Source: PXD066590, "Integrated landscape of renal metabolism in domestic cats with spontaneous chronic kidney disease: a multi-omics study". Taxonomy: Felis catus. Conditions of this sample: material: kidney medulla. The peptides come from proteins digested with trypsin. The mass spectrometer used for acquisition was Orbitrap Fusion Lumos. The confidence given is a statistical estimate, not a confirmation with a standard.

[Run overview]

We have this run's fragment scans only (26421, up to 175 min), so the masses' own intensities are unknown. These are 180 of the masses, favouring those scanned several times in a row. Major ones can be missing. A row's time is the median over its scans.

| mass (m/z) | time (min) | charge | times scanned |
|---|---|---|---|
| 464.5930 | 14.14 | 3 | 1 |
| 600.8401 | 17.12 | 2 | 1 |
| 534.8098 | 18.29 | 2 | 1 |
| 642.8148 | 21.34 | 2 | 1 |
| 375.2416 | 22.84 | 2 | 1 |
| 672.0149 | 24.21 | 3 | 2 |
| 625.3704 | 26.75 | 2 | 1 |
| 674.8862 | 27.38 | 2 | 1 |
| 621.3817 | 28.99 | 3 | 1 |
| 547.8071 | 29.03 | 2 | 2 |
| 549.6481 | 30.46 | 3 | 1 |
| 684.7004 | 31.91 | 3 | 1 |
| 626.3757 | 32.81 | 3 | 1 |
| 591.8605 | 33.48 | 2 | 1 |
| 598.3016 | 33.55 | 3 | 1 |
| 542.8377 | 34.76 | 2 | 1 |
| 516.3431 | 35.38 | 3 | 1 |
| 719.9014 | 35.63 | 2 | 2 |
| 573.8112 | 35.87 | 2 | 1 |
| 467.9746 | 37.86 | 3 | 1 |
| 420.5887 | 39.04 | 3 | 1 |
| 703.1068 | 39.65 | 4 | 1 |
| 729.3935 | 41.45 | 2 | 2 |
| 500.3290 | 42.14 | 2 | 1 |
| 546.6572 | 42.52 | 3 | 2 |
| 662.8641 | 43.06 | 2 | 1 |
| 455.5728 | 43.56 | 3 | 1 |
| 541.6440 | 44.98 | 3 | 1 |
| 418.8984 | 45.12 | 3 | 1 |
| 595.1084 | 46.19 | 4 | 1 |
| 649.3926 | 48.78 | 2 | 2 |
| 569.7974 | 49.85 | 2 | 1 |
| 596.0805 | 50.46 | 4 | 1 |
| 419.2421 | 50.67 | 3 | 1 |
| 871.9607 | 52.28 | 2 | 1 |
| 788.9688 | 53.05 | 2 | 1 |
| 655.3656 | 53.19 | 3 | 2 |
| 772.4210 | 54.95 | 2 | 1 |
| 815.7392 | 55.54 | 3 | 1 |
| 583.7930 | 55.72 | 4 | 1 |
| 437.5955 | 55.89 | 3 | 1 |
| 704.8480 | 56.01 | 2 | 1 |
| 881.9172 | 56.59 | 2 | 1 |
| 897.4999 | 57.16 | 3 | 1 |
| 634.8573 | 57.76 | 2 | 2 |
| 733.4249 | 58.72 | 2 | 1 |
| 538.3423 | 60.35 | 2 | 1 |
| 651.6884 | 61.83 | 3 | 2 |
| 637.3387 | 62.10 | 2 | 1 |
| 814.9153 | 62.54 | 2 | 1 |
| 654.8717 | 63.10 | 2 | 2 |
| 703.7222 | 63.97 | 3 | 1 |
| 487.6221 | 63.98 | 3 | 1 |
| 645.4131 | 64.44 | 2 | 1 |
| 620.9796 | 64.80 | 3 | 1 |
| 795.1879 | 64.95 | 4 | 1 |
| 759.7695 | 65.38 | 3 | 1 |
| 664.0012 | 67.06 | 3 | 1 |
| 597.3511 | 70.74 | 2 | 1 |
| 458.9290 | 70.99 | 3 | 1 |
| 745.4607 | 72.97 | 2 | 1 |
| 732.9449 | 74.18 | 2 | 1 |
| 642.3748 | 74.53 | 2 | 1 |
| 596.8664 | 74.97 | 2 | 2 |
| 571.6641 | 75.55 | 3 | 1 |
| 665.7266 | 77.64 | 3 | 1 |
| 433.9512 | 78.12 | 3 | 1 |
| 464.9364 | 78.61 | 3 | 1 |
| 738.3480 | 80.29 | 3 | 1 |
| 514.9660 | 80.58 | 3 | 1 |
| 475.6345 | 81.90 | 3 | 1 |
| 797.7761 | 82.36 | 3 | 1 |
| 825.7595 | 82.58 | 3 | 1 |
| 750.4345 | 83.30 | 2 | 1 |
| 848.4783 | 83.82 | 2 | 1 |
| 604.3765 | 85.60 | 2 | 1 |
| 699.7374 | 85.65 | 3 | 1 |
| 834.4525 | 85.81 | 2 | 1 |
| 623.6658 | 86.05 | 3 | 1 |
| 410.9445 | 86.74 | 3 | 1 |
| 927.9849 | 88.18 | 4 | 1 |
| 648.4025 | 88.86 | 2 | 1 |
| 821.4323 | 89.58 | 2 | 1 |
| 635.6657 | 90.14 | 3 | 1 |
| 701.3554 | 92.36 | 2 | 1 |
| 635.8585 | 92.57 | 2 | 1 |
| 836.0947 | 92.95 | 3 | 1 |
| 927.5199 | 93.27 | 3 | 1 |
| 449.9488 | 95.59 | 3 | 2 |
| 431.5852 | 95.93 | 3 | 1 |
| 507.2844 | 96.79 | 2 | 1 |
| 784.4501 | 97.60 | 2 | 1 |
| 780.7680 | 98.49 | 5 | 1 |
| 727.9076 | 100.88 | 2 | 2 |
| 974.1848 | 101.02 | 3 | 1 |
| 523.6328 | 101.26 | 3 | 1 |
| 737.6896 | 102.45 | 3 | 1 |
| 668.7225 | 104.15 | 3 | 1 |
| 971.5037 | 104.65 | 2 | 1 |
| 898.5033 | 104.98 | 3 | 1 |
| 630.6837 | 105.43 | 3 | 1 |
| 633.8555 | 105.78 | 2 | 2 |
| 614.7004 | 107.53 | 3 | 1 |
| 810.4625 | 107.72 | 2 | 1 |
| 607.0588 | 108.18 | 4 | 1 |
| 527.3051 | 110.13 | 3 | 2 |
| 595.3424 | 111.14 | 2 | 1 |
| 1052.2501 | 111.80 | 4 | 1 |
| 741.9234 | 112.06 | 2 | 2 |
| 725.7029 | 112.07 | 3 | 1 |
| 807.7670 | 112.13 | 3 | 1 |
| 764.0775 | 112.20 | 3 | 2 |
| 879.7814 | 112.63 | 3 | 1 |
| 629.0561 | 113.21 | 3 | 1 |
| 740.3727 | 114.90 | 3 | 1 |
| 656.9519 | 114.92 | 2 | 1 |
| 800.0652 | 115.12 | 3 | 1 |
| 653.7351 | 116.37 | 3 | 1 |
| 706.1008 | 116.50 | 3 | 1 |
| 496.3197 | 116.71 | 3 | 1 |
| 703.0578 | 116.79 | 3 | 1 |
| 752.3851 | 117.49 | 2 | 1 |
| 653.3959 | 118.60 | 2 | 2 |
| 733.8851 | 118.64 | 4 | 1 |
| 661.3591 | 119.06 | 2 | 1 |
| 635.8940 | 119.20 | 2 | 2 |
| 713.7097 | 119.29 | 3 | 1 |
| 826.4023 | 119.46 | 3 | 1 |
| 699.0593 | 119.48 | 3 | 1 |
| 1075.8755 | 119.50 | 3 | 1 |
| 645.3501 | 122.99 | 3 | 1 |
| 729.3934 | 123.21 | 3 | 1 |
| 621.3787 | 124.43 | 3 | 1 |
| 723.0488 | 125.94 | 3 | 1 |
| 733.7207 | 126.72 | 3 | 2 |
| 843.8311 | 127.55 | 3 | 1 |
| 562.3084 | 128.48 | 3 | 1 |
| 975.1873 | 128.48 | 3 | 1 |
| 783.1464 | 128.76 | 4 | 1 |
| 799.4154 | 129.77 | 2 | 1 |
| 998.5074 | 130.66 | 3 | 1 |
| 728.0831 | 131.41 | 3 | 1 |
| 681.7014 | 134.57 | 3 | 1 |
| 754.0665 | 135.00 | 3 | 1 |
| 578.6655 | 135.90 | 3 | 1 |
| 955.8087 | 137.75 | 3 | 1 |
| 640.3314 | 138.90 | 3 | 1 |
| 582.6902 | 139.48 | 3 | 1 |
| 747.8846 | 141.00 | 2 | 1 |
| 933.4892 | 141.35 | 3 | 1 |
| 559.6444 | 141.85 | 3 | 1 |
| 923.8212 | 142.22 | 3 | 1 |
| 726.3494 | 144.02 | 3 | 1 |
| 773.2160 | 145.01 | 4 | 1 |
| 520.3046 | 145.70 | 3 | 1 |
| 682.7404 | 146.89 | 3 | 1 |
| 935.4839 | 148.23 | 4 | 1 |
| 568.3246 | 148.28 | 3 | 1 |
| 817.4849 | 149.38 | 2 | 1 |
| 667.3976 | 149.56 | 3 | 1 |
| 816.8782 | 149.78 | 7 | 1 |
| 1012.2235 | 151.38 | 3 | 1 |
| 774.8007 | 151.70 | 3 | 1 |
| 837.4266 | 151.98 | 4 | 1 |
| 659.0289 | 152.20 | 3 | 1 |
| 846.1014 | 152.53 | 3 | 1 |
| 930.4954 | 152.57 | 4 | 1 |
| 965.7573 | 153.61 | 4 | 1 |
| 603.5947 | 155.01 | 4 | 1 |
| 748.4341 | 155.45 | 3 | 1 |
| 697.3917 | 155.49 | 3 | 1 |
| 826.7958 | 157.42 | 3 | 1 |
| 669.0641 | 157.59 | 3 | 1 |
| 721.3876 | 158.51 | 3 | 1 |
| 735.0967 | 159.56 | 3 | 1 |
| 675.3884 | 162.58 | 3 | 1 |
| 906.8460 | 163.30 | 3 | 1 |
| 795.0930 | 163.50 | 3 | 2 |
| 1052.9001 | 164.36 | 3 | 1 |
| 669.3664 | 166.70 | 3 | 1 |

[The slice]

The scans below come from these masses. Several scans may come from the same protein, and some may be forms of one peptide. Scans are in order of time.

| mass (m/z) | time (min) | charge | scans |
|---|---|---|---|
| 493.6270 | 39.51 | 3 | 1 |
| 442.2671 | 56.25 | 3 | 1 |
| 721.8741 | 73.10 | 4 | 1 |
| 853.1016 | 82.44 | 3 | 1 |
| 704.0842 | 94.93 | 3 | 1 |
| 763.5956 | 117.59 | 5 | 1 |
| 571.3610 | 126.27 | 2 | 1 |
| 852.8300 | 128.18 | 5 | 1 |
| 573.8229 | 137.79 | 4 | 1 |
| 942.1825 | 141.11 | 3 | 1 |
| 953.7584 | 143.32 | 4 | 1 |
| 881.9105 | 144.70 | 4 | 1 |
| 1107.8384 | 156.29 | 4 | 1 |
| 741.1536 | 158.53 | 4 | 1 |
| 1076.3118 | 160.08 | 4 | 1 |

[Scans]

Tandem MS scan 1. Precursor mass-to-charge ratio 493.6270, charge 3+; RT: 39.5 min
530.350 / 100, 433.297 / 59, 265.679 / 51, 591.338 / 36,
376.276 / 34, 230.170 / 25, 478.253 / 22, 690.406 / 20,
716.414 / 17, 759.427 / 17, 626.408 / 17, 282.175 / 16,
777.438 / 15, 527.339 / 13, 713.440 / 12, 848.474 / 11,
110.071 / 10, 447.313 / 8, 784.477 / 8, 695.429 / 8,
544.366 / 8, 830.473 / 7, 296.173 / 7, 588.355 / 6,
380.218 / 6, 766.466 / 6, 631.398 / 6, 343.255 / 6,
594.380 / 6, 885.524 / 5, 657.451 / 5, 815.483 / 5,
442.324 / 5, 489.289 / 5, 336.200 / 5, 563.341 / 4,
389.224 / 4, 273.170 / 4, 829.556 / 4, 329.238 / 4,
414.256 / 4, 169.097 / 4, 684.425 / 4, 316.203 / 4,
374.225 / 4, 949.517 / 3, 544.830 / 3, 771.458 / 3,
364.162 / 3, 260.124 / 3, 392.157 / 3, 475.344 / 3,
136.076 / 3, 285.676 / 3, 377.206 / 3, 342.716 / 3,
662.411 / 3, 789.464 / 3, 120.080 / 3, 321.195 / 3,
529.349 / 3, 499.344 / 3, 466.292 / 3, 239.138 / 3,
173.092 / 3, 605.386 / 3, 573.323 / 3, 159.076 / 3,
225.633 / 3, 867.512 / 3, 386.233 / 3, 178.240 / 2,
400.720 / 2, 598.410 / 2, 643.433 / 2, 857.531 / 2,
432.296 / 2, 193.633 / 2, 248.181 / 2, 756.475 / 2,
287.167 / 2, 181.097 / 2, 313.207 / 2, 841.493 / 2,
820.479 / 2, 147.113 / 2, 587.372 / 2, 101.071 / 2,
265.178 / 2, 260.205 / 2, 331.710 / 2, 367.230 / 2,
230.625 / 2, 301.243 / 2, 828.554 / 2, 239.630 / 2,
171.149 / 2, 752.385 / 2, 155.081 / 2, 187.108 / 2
Fragment assignments: y1 376.28, y2 433.30, y3 530.35, y3^2 265.68, y4 631.40, y4^2 316.20, y6 789.46, b1 377.21, b2 478.25, b3 591.34, b4 690.41, b5 777.44, b6 848.47, b7 949.52, y5-H2O 684.43, y5-H2O^2 342.72, y6-H2O 771.46, y6-H2O^2 386.23, b2-CH4SO 414.26, b3-CH4SO 527.34, b3-H2O 573.32, b4-CH4SO 626.41, b5-CH4SO 713.44, b5-H2O 759.43, b6-CH4SO 784.48, b7-CH4SO 885.52, a3 563.34, a4 662.41, a6 820.48, internal PG 155.08, internal SA 159.08, internal VS-H2O 169.10, internal AT 173.09, internal VS 187.11, internal SAT 260.12, tag ion 230.17
Ranked matches:
* [TMT6plex]-M[Oxidation]TLVSATPGK[TMT6plex] (prob. 99%)

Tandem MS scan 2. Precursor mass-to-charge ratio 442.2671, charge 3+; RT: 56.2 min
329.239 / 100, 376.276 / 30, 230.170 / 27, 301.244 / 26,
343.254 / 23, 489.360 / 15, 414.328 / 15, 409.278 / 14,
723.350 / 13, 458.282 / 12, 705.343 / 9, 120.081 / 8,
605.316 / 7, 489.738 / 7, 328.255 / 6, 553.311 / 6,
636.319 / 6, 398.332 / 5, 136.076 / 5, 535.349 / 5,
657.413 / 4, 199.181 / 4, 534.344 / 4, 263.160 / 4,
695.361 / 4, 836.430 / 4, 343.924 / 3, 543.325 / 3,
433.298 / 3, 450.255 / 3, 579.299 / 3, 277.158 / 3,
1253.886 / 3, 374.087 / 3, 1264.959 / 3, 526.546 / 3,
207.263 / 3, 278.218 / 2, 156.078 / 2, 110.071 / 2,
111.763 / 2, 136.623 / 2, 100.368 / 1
Fragment assignments: y1 376.28, y2 489.36, b2 450.26, b3 579.30, b4 636.32, b5 723.35, b6 836.43, b5-H2O 705.34, a5 695.36, imm. Y 136.08, tag ion 230.17
Ranked matches:
* [TMT6plex]-GYEGSLIK[TMT6plex] (prob. 99%)

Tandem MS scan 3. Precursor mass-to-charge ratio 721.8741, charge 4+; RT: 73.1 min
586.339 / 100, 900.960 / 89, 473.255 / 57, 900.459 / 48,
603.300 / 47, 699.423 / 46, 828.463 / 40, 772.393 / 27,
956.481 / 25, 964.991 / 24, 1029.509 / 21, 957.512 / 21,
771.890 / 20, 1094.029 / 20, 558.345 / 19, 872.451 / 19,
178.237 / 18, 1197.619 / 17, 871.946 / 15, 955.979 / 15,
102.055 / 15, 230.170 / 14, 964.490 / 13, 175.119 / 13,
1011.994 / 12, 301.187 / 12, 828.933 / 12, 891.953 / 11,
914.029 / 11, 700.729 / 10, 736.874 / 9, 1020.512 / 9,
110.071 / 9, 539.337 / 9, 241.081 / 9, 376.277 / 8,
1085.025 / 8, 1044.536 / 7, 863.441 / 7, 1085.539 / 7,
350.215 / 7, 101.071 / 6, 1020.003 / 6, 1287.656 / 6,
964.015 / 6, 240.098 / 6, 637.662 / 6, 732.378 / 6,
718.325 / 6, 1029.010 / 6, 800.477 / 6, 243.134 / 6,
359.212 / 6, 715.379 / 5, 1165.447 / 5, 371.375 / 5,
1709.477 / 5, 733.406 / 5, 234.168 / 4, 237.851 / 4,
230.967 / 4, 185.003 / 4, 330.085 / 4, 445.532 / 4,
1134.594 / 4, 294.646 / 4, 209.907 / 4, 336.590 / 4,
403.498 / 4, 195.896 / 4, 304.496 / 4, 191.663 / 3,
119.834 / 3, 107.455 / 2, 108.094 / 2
Fragment assignments: y1 175.12, y4 603.30, y5 718.33, y12^2 771.89, y14^2 871.95, y15^2 900.46, y16^2 964.49, y17^2 1029.01, b1 359.21, b2 473.26, b3 586.34, b4 699.42, b5 828.46, b6 957.51, y14-NH3^2 863.44, y15-NH3^2 891.95, y16-NH3^2 955.98, y17-H2O^2 1020.00, y18-NH3^2 1085.03, y20-H2O^2 1197.62, a3 558.35, internal LE 243.13, imm. Q 101.07, imm. E 102.06, imm. H 110.07, tag ion 230.17, y12^2 13C 772.39, y14^2 13C 872.45, y15^2 13C 900.96, y16-NH3^2 13C 956.48, y16^2 13C 964.99, y17-H2O^2 13C 1020.51
Ranked matches:
* [TMT6plex]-ENLLEEQGSIAVRQEQIDHQYR (prob. 99%)

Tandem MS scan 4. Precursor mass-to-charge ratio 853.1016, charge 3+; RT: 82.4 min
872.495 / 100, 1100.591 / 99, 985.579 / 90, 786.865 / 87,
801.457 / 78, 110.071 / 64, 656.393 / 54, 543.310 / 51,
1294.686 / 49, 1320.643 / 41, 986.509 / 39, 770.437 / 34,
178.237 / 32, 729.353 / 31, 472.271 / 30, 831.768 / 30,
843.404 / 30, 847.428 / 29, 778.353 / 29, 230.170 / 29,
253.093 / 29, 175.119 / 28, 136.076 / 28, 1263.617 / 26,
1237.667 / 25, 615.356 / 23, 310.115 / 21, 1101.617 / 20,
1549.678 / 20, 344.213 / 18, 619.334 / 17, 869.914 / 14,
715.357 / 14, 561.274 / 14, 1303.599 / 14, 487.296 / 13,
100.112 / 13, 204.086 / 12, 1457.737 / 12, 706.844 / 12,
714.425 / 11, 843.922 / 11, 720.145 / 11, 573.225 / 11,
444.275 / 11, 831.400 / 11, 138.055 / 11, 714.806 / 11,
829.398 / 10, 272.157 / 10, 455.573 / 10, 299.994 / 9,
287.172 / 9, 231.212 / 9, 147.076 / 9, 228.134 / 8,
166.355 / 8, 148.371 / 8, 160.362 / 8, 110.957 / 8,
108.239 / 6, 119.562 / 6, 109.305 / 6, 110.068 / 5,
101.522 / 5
Fragment assignments: y1 175.12, y4 487.30, y5 615.36, y6 714.43, y7 801.46, y8 872.50, y9 985.58, y11 1237.67, y11^2 619.33, y12 1294.69, y13 1457.74, b1 344.21, b2 472.27, b3 543.31, b4 656.39, b5 770.44, b7 986.51, b9 1263.62, b10 1320.64, b11^2 729.35, b12^2 786.87, b13^2 843.40, b10-NH3 1303.60, b12-NH3^2 778.35, b14-H2O^2 869.91, a2 444.28, precursor-NH3^3 847.43, internal LN 228.13, internal HD 253.09, internal GHD 310.12, imm. H 110.07, imm. Y 136.08, tag ion 230.17
Ranked matches:
* [TMT6plex]-NQALNTDNYGHDLASVQALQR (prob. 99%)

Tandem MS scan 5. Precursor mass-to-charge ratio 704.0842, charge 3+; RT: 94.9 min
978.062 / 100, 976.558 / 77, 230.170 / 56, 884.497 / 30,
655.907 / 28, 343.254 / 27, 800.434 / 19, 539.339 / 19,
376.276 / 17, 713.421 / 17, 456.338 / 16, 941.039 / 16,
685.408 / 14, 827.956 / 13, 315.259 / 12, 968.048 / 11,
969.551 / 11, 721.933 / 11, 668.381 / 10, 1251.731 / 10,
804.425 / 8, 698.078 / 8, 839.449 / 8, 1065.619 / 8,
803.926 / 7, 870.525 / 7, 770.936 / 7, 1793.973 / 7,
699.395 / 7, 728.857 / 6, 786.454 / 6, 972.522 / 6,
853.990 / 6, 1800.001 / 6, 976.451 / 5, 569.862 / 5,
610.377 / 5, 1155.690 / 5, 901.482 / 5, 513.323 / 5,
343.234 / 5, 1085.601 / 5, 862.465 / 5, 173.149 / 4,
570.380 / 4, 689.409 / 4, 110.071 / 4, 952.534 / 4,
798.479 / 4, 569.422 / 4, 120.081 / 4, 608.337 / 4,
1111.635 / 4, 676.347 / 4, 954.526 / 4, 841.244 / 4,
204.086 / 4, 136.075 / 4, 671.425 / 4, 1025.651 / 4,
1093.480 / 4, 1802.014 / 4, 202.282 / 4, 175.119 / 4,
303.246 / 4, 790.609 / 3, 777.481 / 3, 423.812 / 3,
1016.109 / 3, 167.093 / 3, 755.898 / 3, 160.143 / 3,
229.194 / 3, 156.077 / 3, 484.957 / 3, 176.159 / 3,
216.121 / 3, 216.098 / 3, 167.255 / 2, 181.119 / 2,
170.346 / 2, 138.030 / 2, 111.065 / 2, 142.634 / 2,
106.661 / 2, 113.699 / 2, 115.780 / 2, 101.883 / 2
Fragment assignments: y1 376.28, y2 539.34, y3 668.38, y4^2 513.32, y5^2 569.86, y7^2 655.91, y8^2 713.42, y9^2 770.94, y10^2 827.96, y11^2 884.50, b1 343.25, b2 456.34, b3 570.38, b4 685.41, b5 800.43, b6 901.48, b7 972.52, b8 1085.60, b9^2 721.93, b10^2 786.45, a1 315.26, precursor-H2O^3 698.08, internal ALK[TMT6plex]E 671.43, imm. Y 136.08, tag ion 230.17
Ranked matches:
* [TMT6plex]-ILNDDTALK[TMT6plex]EYK[TMT6plex] (prob. 99%)

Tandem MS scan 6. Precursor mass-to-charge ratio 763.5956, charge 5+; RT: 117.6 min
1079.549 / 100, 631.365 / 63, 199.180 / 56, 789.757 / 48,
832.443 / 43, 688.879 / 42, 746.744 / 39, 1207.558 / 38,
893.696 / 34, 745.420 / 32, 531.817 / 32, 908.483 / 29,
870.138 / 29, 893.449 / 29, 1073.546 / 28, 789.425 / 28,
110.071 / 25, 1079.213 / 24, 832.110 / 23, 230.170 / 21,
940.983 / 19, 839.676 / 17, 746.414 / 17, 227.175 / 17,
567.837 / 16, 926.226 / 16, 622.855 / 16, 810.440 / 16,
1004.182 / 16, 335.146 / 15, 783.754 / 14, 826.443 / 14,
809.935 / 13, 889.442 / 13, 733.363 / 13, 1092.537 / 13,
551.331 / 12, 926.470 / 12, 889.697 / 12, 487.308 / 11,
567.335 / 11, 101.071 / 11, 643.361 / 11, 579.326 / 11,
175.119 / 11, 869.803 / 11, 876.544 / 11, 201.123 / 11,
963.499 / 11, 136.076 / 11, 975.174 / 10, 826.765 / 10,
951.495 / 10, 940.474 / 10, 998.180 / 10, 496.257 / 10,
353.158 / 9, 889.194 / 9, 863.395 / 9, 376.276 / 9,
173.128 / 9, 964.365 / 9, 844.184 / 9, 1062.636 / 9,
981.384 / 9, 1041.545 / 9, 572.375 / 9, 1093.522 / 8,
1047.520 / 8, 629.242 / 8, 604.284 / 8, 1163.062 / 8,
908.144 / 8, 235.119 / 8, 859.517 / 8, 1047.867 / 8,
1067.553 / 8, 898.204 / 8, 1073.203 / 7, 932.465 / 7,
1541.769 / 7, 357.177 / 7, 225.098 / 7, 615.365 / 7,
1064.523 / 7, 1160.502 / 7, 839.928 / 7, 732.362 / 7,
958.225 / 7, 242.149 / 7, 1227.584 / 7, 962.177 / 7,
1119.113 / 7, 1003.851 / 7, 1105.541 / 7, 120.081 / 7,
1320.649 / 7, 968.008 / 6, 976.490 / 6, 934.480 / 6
Fragment assignments: y1 175.12, y6 876.54, y7 1062.64, y7^2 531.82, y8^2 567.34, y9^2 631.37, y10^2 688.88, y11^2 745.42, y12^2 809.94, y14^2 940.47, y15^2 1119.11, y15^3 746.41, y16^3 789.43, y17^3 832.11, y18^3 869.80, y19^3 908.14, y22^3 1003.85, y24^3 1079.21, b2 227.18, b5 579.33, b9 963.50, b10 1092.54, b11 1207.56, b11^2 604.28, b12 1320.65, b15^2 968.01, b18^2 1163.06, y3-NH3 572.38, y6-NH3 859.52, y9-NH3^2 622.86, a2 199.18, a5 551.33, internal QSH-H2O 335.15, internal QSH 353.16, internal DLQ 357.18, internal QEK[TMT6plex] 615.37, internal PESAED 629.24, imm. Q 101.07, imm. H 110.07, tag ion 230.17, y8^2 13C 567.84, y15^3 13C 746.74, y16^3 13C 789.76, y12^2 13C 810.44, y17^3 13C 832.44, y18^3 13C 870.14, y14^2 13C 940.98, y22^3 13C 1004.18
Ranked matches:
* LIQSHPESAEDLQEK[TMT6plex]C[Carbamidomethyl]TELDQAWSSLGK[TMT6plex]R (prob. 99%)

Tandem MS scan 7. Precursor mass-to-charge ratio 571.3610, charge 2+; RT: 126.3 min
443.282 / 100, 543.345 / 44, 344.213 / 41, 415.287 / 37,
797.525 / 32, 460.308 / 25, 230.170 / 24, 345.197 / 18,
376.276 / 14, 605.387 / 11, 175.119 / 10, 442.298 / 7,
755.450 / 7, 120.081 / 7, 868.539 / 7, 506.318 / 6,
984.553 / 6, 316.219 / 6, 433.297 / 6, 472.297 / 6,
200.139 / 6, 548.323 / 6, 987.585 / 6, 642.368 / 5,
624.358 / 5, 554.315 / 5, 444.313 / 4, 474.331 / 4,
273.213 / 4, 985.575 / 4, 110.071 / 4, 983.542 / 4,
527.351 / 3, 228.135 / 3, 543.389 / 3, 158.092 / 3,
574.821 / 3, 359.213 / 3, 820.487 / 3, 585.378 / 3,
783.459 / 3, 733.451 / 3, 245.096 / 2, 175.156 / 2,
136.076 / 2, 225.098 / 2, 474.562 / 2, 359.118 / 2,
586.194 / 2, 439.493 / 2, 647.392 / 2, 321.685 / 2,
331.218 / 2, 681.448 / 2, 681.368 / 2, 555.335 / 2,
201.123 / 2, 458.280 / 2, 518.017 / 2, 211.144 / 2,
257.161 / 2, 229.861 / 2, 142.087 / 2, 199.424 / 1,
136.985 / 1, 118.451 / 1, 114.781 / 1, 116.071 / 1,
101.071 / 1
Fragment assignments: y1 175.12, y7 797.53, b1 345.20, b3 555.34, b4 642.37, b5 755.45, b6 868.54, y1-NH3 158.09, y2-NH3 257.16, b4-H2O 624.36, tag ion 230.17
Ranked matches:
* [TMT6plex]-DPLSILVR (prob. 98%)

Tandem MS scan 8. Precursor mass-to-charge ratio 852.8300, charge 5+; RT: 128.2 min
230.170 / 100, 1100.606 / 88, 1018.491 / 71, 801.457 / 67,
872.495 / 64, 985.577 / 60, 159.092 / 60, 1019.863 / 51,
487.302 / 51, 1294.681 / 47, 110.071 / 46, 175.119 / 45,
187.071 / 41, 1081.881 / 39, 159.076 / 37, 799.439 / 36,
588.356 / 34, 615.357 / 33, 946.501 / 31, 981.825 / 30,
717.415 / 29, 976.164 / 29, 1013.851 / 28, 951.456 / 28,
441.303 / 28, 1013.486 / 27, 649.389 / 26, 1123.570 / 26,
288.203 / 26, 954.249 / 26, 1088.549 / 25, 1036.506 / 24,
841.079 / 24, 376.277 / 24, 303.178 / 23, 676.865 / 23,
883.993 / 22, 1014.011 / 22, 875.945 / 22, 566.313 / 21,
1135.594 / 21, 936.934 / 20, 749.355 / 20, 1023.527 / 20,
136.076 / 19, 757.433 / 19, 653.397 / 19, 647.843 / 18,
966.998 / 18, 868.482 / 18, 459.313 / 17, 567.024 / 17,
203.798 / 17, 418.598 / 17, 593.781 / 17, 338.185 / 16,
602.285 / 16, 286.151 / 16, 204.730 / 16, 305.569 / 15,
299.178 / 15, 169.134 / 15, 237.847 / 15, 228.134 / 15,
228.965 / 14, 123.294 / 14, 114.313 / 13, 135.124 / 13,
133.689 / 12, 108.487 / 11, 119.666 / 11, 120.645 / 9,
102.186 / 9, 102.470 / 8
Relative to scan 4, this peptide measures about 1702.83 Da heavier. Shared peaks include that scan's y1, y4, y5, y7, y8, y9 and y12.
Fragment assignments: y1 175.12, y2 303.18, y4 487.30, y5 615.36, y7 801.46, y8 872.50, y9 985.58, y10 1100.61, y12 1294.68, y12^2 647.84, y17^2 951.46, y24^3 981.83, b2 187.07, b7 1018.49, b12^2 967.00, b15^2 1123.57, y2-NH3 286.15, b8-H2O^2 593.78, a2 159.08, internal LN 228.13, internal TK[TMT6plex]-H2O 441.30, internal TK[TMT6plex] 459.31, internal ETK[TMT6plex] 588.36, imm. H 110.07, imm. Y 136.08, imm. W 159.09, tag ion 230.17
Ranked matches:
* DADETK[TMT6plex]EWIEEK[TMT6plex]NQALNTDNYGHDLASVQALQR (prob. 90%)

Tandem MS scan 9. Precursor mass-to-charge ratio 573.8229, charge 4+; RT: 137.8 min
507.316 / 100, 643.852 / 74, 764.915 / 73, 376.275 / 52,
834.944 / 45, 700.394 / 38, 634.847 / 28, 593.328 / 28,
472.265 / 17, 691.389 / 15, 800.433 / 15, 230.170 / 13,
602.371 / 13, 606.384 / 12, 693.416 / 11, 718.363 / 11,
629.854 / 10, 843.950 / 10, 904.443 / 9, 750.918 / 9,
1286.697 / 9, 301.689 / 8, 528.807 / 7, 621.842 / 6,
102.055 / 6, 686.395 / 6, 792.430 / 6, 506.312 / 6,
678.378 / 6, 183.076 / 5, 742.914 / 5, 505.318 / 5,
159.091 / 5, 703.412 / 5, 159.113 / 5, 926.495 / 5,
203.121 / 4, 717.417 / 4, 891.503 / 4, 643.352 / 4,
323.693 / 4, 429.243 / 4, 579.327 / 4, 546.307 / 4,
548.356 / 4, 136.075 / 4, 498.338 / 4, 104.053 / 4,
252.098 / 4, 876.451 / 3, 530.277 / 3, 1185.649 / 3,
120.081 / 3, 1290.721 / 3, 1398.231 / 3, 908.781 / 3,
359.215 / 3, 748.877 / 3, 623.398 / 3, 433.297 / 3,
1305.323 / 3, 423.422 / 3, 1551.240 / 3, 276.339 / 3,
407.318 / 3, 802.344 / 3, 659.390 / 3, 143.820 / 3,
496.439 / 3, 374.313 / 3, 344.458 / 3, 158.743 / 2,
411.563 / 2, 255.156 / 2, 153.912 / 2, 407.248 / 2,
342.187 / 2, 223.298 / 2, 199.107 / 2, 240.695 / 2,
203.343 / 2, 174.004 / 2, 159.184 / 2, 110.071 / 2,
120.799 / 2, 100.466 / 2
Fragment assignments: y1 376.28, y2 507.32, y3 606.38, y4 693.42, b6^2 472.27, b7^2 528.81, b8 1185.65, b8^2 593.33, b9 1286.70, b9^2 643.85, b10^2 700.39, b11^2 764.92, b12^2 800.43, b13^2 843.95, b6-NH3 926.50, b9-H2O^2 634.85, b10-H2O^2 691.39, b13-H2O^2 834.94, imm. E 102.06, imm. M 104.05, tag ion 230.17
Ranked matches:
* [TMT6plex]-TIRPMDIETIEASVMK[TMT6plex] (prob. 99%)

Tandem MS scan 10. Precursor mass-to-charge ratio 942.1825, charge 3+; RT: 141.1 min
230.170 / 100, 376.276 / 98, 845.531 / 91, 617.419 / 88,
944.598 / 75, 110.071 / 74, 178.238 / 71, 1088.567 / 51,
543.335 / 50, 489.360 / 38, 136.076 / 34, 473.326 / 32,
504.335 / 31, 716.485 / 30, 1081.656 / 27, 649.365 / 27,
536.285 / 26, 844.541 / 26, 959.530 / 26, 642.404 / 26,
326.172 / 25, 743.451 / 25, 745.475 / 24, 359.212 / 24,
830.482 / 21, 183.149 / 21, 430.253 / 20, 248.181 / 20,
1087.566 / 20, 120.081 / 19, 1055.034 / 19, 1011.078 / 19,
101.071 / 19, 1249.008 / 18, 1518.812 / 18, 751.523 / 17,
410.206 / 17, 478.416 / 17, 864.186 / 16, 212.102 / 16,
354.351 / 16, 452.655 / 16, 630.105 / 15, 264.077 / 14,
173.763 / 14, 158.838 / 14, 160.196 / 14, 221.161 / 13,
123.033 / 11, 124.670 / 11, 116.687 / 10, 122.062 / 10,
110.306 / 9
Fragment assignments: y1 376.28, y2 504.34, y3 617.42, y4 716.49, y5 845.53, y6 944.60, y7 1081.66, b1 359.21, b2 430.25, b3 543.34, b4 642.40, b5 743.45, b6 830.48, b7 959.53, b8 1088.57, b17^2 1055.03, imm. Q 101.07, imm. H 110.07, tag ion 230.17
Ranked matches:
* [TMT6plex]-EAIVTSEELGQDLEHVEVLQK[TMT6plex] (prob. 99%)

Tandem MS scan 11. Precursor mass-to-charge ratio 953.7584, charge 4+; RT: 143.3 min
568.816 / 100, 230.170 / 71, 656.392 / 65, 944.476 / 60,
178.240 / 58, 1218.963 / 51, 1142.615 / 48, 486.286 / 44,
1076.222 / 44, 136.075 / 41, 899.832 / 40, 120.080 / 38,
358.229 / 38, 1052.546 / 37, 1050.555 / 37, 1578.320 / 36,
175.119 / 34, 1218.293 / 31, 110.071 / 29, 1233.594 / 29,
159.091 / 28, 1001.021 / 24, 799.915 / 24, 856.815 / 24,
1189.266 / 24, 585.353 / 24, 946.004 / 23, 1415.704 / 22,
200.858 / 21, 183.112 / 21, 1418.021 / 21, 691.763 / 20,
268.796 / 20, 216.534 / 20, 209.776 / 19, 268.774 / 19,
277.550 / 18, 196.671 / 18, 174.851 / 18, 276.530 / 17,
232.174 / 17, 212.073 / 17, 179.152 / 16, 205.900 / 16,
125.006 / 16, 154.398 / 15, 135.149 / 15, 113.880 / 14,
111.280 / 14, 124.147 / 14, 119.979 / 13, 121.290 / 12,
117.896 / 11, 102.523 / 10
Fragment assignments: y1 175.12, y7^2 568.82, y11^2 799.92, y18^3 856.82, y19^3 899.83, y23^2 1578.32, y23^3 1052.55, y24^3 1076.22, b1 358.23, b2 486.29, b3 585.35, b4 656.39, b13^2 944.48, b14^2 1001.02, b15^2 1050.56, b17^2 1142.62, imm. Y 136.08, tag ion 230.17
Ranked matches:
* [TMT6plex]-QQVAPMDDETGK[TMT6plex]ELVLALYDYQEK[TMT6plex]SPR at M+1 (prob. 98%)

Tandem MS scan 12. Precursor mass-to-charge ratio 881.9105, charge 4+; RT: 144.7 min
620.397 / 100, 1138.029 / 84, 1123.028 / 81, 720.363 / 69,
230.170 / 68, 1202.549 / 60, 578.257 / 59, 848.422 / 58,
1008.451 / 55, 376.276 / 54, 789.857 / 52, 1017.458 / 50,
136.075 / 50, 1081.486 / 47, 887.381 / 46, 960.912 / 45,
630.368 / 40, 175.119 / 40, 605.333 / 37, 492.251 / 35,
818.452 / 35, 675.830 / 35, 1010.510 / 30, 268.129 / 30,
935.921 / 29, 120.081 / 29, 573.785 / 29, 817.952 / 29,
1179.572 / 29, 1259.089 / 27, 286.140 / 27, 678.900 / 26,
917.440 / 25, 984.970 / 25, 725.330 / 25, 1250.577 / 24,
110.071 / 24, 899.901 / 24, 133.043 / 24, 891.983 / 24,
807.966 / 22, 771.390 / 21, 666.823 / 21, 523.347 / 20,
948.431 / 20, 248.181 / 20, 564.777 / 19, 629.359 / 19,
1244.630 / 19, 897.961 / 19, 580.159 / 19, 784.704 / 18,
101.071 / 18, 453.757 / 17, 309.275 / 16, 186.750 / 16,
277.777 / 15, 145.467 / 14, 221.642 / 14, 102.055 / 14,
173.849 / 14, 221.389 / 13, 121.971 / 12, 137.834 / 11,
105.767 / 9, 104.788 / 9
Fragment assignments: y1 175.12, y8 948.43, y14^2 887.38, y15^2 960.91, y16^2 1017.46, y17^2 1081.49, y18^2 1138.03, y19^2 1202.55, y20^2 1259.09, b2 492.25, b3 605.33, b4 720.36, b5 848.42, b6 1008.45, b8 1250.58, imm. Q 101.07, imm. E 102.06, imm. H 110.07, imm. F 120.08, imm. C(cam) 133.04, tag ion 230.17
Ranked matches:
* [TMT6plex]-MMLDQC[Carbamidomethyl]LELQLFHRDC[Carbamidomethyl]EQAENWMAAR (prob. 99%)

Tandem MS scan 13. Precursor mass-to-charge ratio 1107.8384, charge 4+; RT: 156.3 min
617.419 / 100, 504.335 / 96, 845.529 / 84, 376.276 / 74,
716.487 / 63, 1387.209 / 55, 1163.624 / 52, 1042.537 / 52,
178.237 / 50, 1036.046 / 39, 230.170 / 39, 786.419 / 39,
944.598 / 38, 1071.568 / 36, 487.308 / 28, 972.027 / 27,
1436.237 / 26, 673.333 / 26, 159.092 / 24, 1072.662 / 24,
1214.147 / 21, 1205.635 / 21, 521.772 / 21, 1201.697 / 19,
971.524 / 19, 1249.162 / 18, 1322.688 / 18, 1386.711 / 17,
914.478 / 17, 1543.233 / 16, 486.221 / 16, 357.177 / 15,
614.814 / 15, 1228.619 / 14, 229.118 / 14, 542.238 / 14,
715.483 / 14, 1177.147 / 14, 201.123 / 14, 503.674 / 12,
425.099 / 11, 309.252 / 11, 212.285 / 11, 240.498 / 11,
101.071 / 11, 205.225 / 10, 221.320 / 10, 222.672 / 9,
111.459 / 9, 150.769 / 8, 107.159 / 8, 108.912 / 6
Fragment assignments: y1 376.28, y2 504.34, y3 617.42, y4 716.49, y5 845.53, y6 944.60, y7 1072.66, y8 1201.70, b4 673.33, b5 786.42, b6 914.48, b7 1042.54, b8 1228.62, b12^2 971.52, b13^2 1036.05, b14^2 1071.57, b16^2 1163.62, b17^2 1214.15, b20^2 1386.71, b21^2 1436.24, y2-NH3 487.31, b17-NH3^2 1205.64, b18-NH3^2 1249.16, internal EV-CO 201.12, internal EV 229.12, internal NEL 357.18, internal DLEQ 486.22, imm. Q 101.07, imm. W 159.09, tag ion 230.17, b12^2 13C 972.03, b20^2 13C 1387.21
Ranked matches:
* [TMT6plex]-EANELQQWINEK[TMT6plex]EAALTSEEVGADLEQVEVLQK[TMT6plex] (prob. 99%)

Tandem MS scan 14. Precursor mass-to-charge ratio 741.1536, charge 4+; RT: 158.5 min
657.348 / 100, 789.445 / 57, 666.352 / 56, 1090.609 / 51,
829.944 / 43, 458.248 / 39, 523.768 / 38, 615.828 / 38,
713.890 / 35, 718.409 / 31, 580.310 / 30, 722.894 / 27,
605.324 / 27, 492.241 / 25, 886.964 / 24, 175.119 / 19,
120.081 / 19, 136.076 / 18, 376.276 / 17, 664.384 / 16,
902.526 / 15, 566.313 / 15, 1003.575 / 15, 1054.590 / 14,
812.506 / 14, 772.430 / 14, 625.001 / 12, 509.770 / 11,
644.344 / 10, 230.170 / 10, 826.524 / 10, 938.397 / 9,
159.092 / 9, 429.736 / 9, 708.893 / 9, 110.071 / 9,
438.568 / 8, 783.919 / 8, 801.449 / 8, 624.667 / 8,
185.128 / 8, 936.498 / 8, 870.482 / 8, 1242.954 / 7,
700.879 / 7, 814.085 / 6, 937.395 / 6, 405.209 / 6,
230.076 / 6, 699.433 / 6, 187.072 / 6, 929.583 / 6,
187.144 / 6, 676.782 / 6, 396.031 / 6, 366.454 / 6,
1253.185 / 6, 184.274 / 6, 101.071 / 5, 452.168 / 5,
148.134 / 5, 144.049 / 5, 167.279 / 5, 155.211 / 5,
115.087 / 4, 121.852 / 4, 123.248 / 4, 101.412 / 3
Fragment assignments: y1 175.12, y3 405.21, y4 492.24, y5 605.32, y6 718.41, y7 789.45, y8 902.53, y9 1003.58, y10 1090.61, b4 664.38, b5 801.45, b6^2 429.74, b7^2 458.25, b8^2 523.77, b9^2 580.31, b10^2 615.83, b11^2 666.35, b12^2 722.89, b13^2 772.43, b14^2 829.94, b15^2 886.96, b16^2 936.50, y13-H2O^2 700.88, b11-H2O^2 657.35, b12-H2O^2 713.89, internal IA 185.13, internal DN 230.08, imm. H 110.07, imm. Y 136.08, tag ion 230.17
Ranked matches:
* [TMT6plex]-YGTLHGGMIATLVDNVSTLALISTER (prob. 99%)

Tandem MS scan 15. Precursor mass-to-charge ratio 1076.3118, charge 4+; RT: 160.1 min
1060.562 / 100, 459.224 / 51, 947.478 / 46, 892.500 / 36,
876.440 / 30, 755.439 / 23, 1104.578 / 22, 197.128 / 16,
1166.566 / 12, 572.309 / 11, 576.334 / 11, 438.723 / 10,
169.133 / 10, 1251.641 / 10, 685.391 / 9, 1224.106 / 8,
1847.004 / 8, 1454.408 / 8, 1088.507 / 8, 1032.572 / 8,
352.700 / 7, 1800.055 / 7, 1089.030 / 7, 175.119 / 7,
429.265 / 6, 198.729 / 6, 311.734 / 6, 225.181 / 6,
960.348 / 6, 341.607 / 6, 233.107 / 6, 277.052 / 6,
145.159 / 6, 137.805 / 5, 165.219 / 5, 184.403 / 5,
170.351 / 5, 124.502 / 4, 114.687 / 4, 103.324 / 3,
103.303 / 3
Fragment assignments: y1 175.12, y6 755.44, y7 892.50, y9 1104.58, y10 1251.64, y19^2 1088.51, y21^2 1166.57, b2 429.27, b3 576.33, b6 876.44, b7 947.48, b8 1060.56, a8 1032.57, internal PV-CO 169.13, internal PV 197.13, internal PVFD 459.22, internal PVFDL 572.31, internal PVFDLL 685.39
Ranked matches:
* [TMT6plex]-QAFQGDAIPVFDLLILGVGPDGHTC[Carbamidomethyl]SLFPDHPLLQER (prob. 90%)

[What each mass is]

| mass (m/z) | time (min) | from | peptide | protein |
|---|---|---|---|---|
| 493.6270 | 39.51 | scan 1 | [TMT6plex]-M[Oxidation]TLVSATPGK[TMT6plex] | ACOT13 |
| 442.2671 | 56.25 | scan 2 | [TMT6plex]-GYEGSLIK[TMT6plex] | RBPMS |
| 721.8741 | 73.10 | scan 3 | [TMT6plex]-ENLLEEQGSIAVRQEQIDHQYR | a variant or close relative of SPTAN1 |
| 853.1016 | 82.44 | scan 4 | [TMT6plex]-NQALNTDNYGHDLASVQALQR | SPTAN1 |
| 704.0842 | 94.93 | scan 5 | [TMT6plex]-ILNDDTALK[TMT6plex]EYK[TMT6plex] | RAD23B |
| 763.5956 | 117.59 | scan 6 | LIQSHPESAEDLQEK[TMT6plex]C[Carbamidomethyl]TELDQAWSSLGK[TMT6plex]R | SPTAN1 |
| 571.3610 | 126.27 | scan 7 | [TMT6plex]-DPLSILVR | ISG15 |
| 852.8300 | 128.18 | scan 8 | DADETK[TMT6plex]EWIEEK[TMT6plex]NQALNTDNYGHDLASVQALQR | SPTAN1 |
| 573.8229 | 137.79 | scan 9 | [TMT6plex]-TIRPMDIETIEASVMK[TMT6plex] | PDHB |
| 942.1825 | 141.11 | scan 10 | [TMT6plex]-EAIVTSEELGQDLEHVEVLQK[TMT6plex] | SPTAN1 |
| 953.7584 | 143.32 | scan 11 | [TMT6plex]-QQVAPMDDETGK[TMT6plex]ELVLALYDYQEK[TMT6plex]SPR at M+1 | SPTAN1 |
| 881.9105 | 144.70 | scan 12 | [TMT6plex]-MMLDQC[Carbamidomethyl]LELQLFHRDC[Carbamidomethyl]EQAENWMAAR | SPTAN1 |
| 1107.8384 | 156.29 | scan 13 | [TMT6plex]-EANELQQWINEK[TMT6plex]EAALTSEEVGADLEQVEVLQK[TMT6plex] | SPTAN1 |
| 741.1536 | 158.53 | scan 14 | [TMT6plex]-YGTLHGGMIATLVDNVSTLALISTER | ACOT13 |
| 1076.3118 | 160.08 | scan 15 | [TMT6plex]-QAFQGDAIPVFDLLILGVGPDGHTC[Carbamidomethyl]SLFPDHPLLQER | PGLS |

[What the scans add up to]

- Scans 1 and 14: 2 peptides of Thioesterase domain-containing protein (ACOT13, A0ABI7ZDU6). These scans cover residues 28-37 and 52-77 of its 145 residues.
- Scans 3, 4, 6, 8, 10, 11, 12 and 13: 8 peptides of Spectrin alpha, non-erythrocytic 1 (SPTAN1, A0ABI8AFX9) or of its close relatives.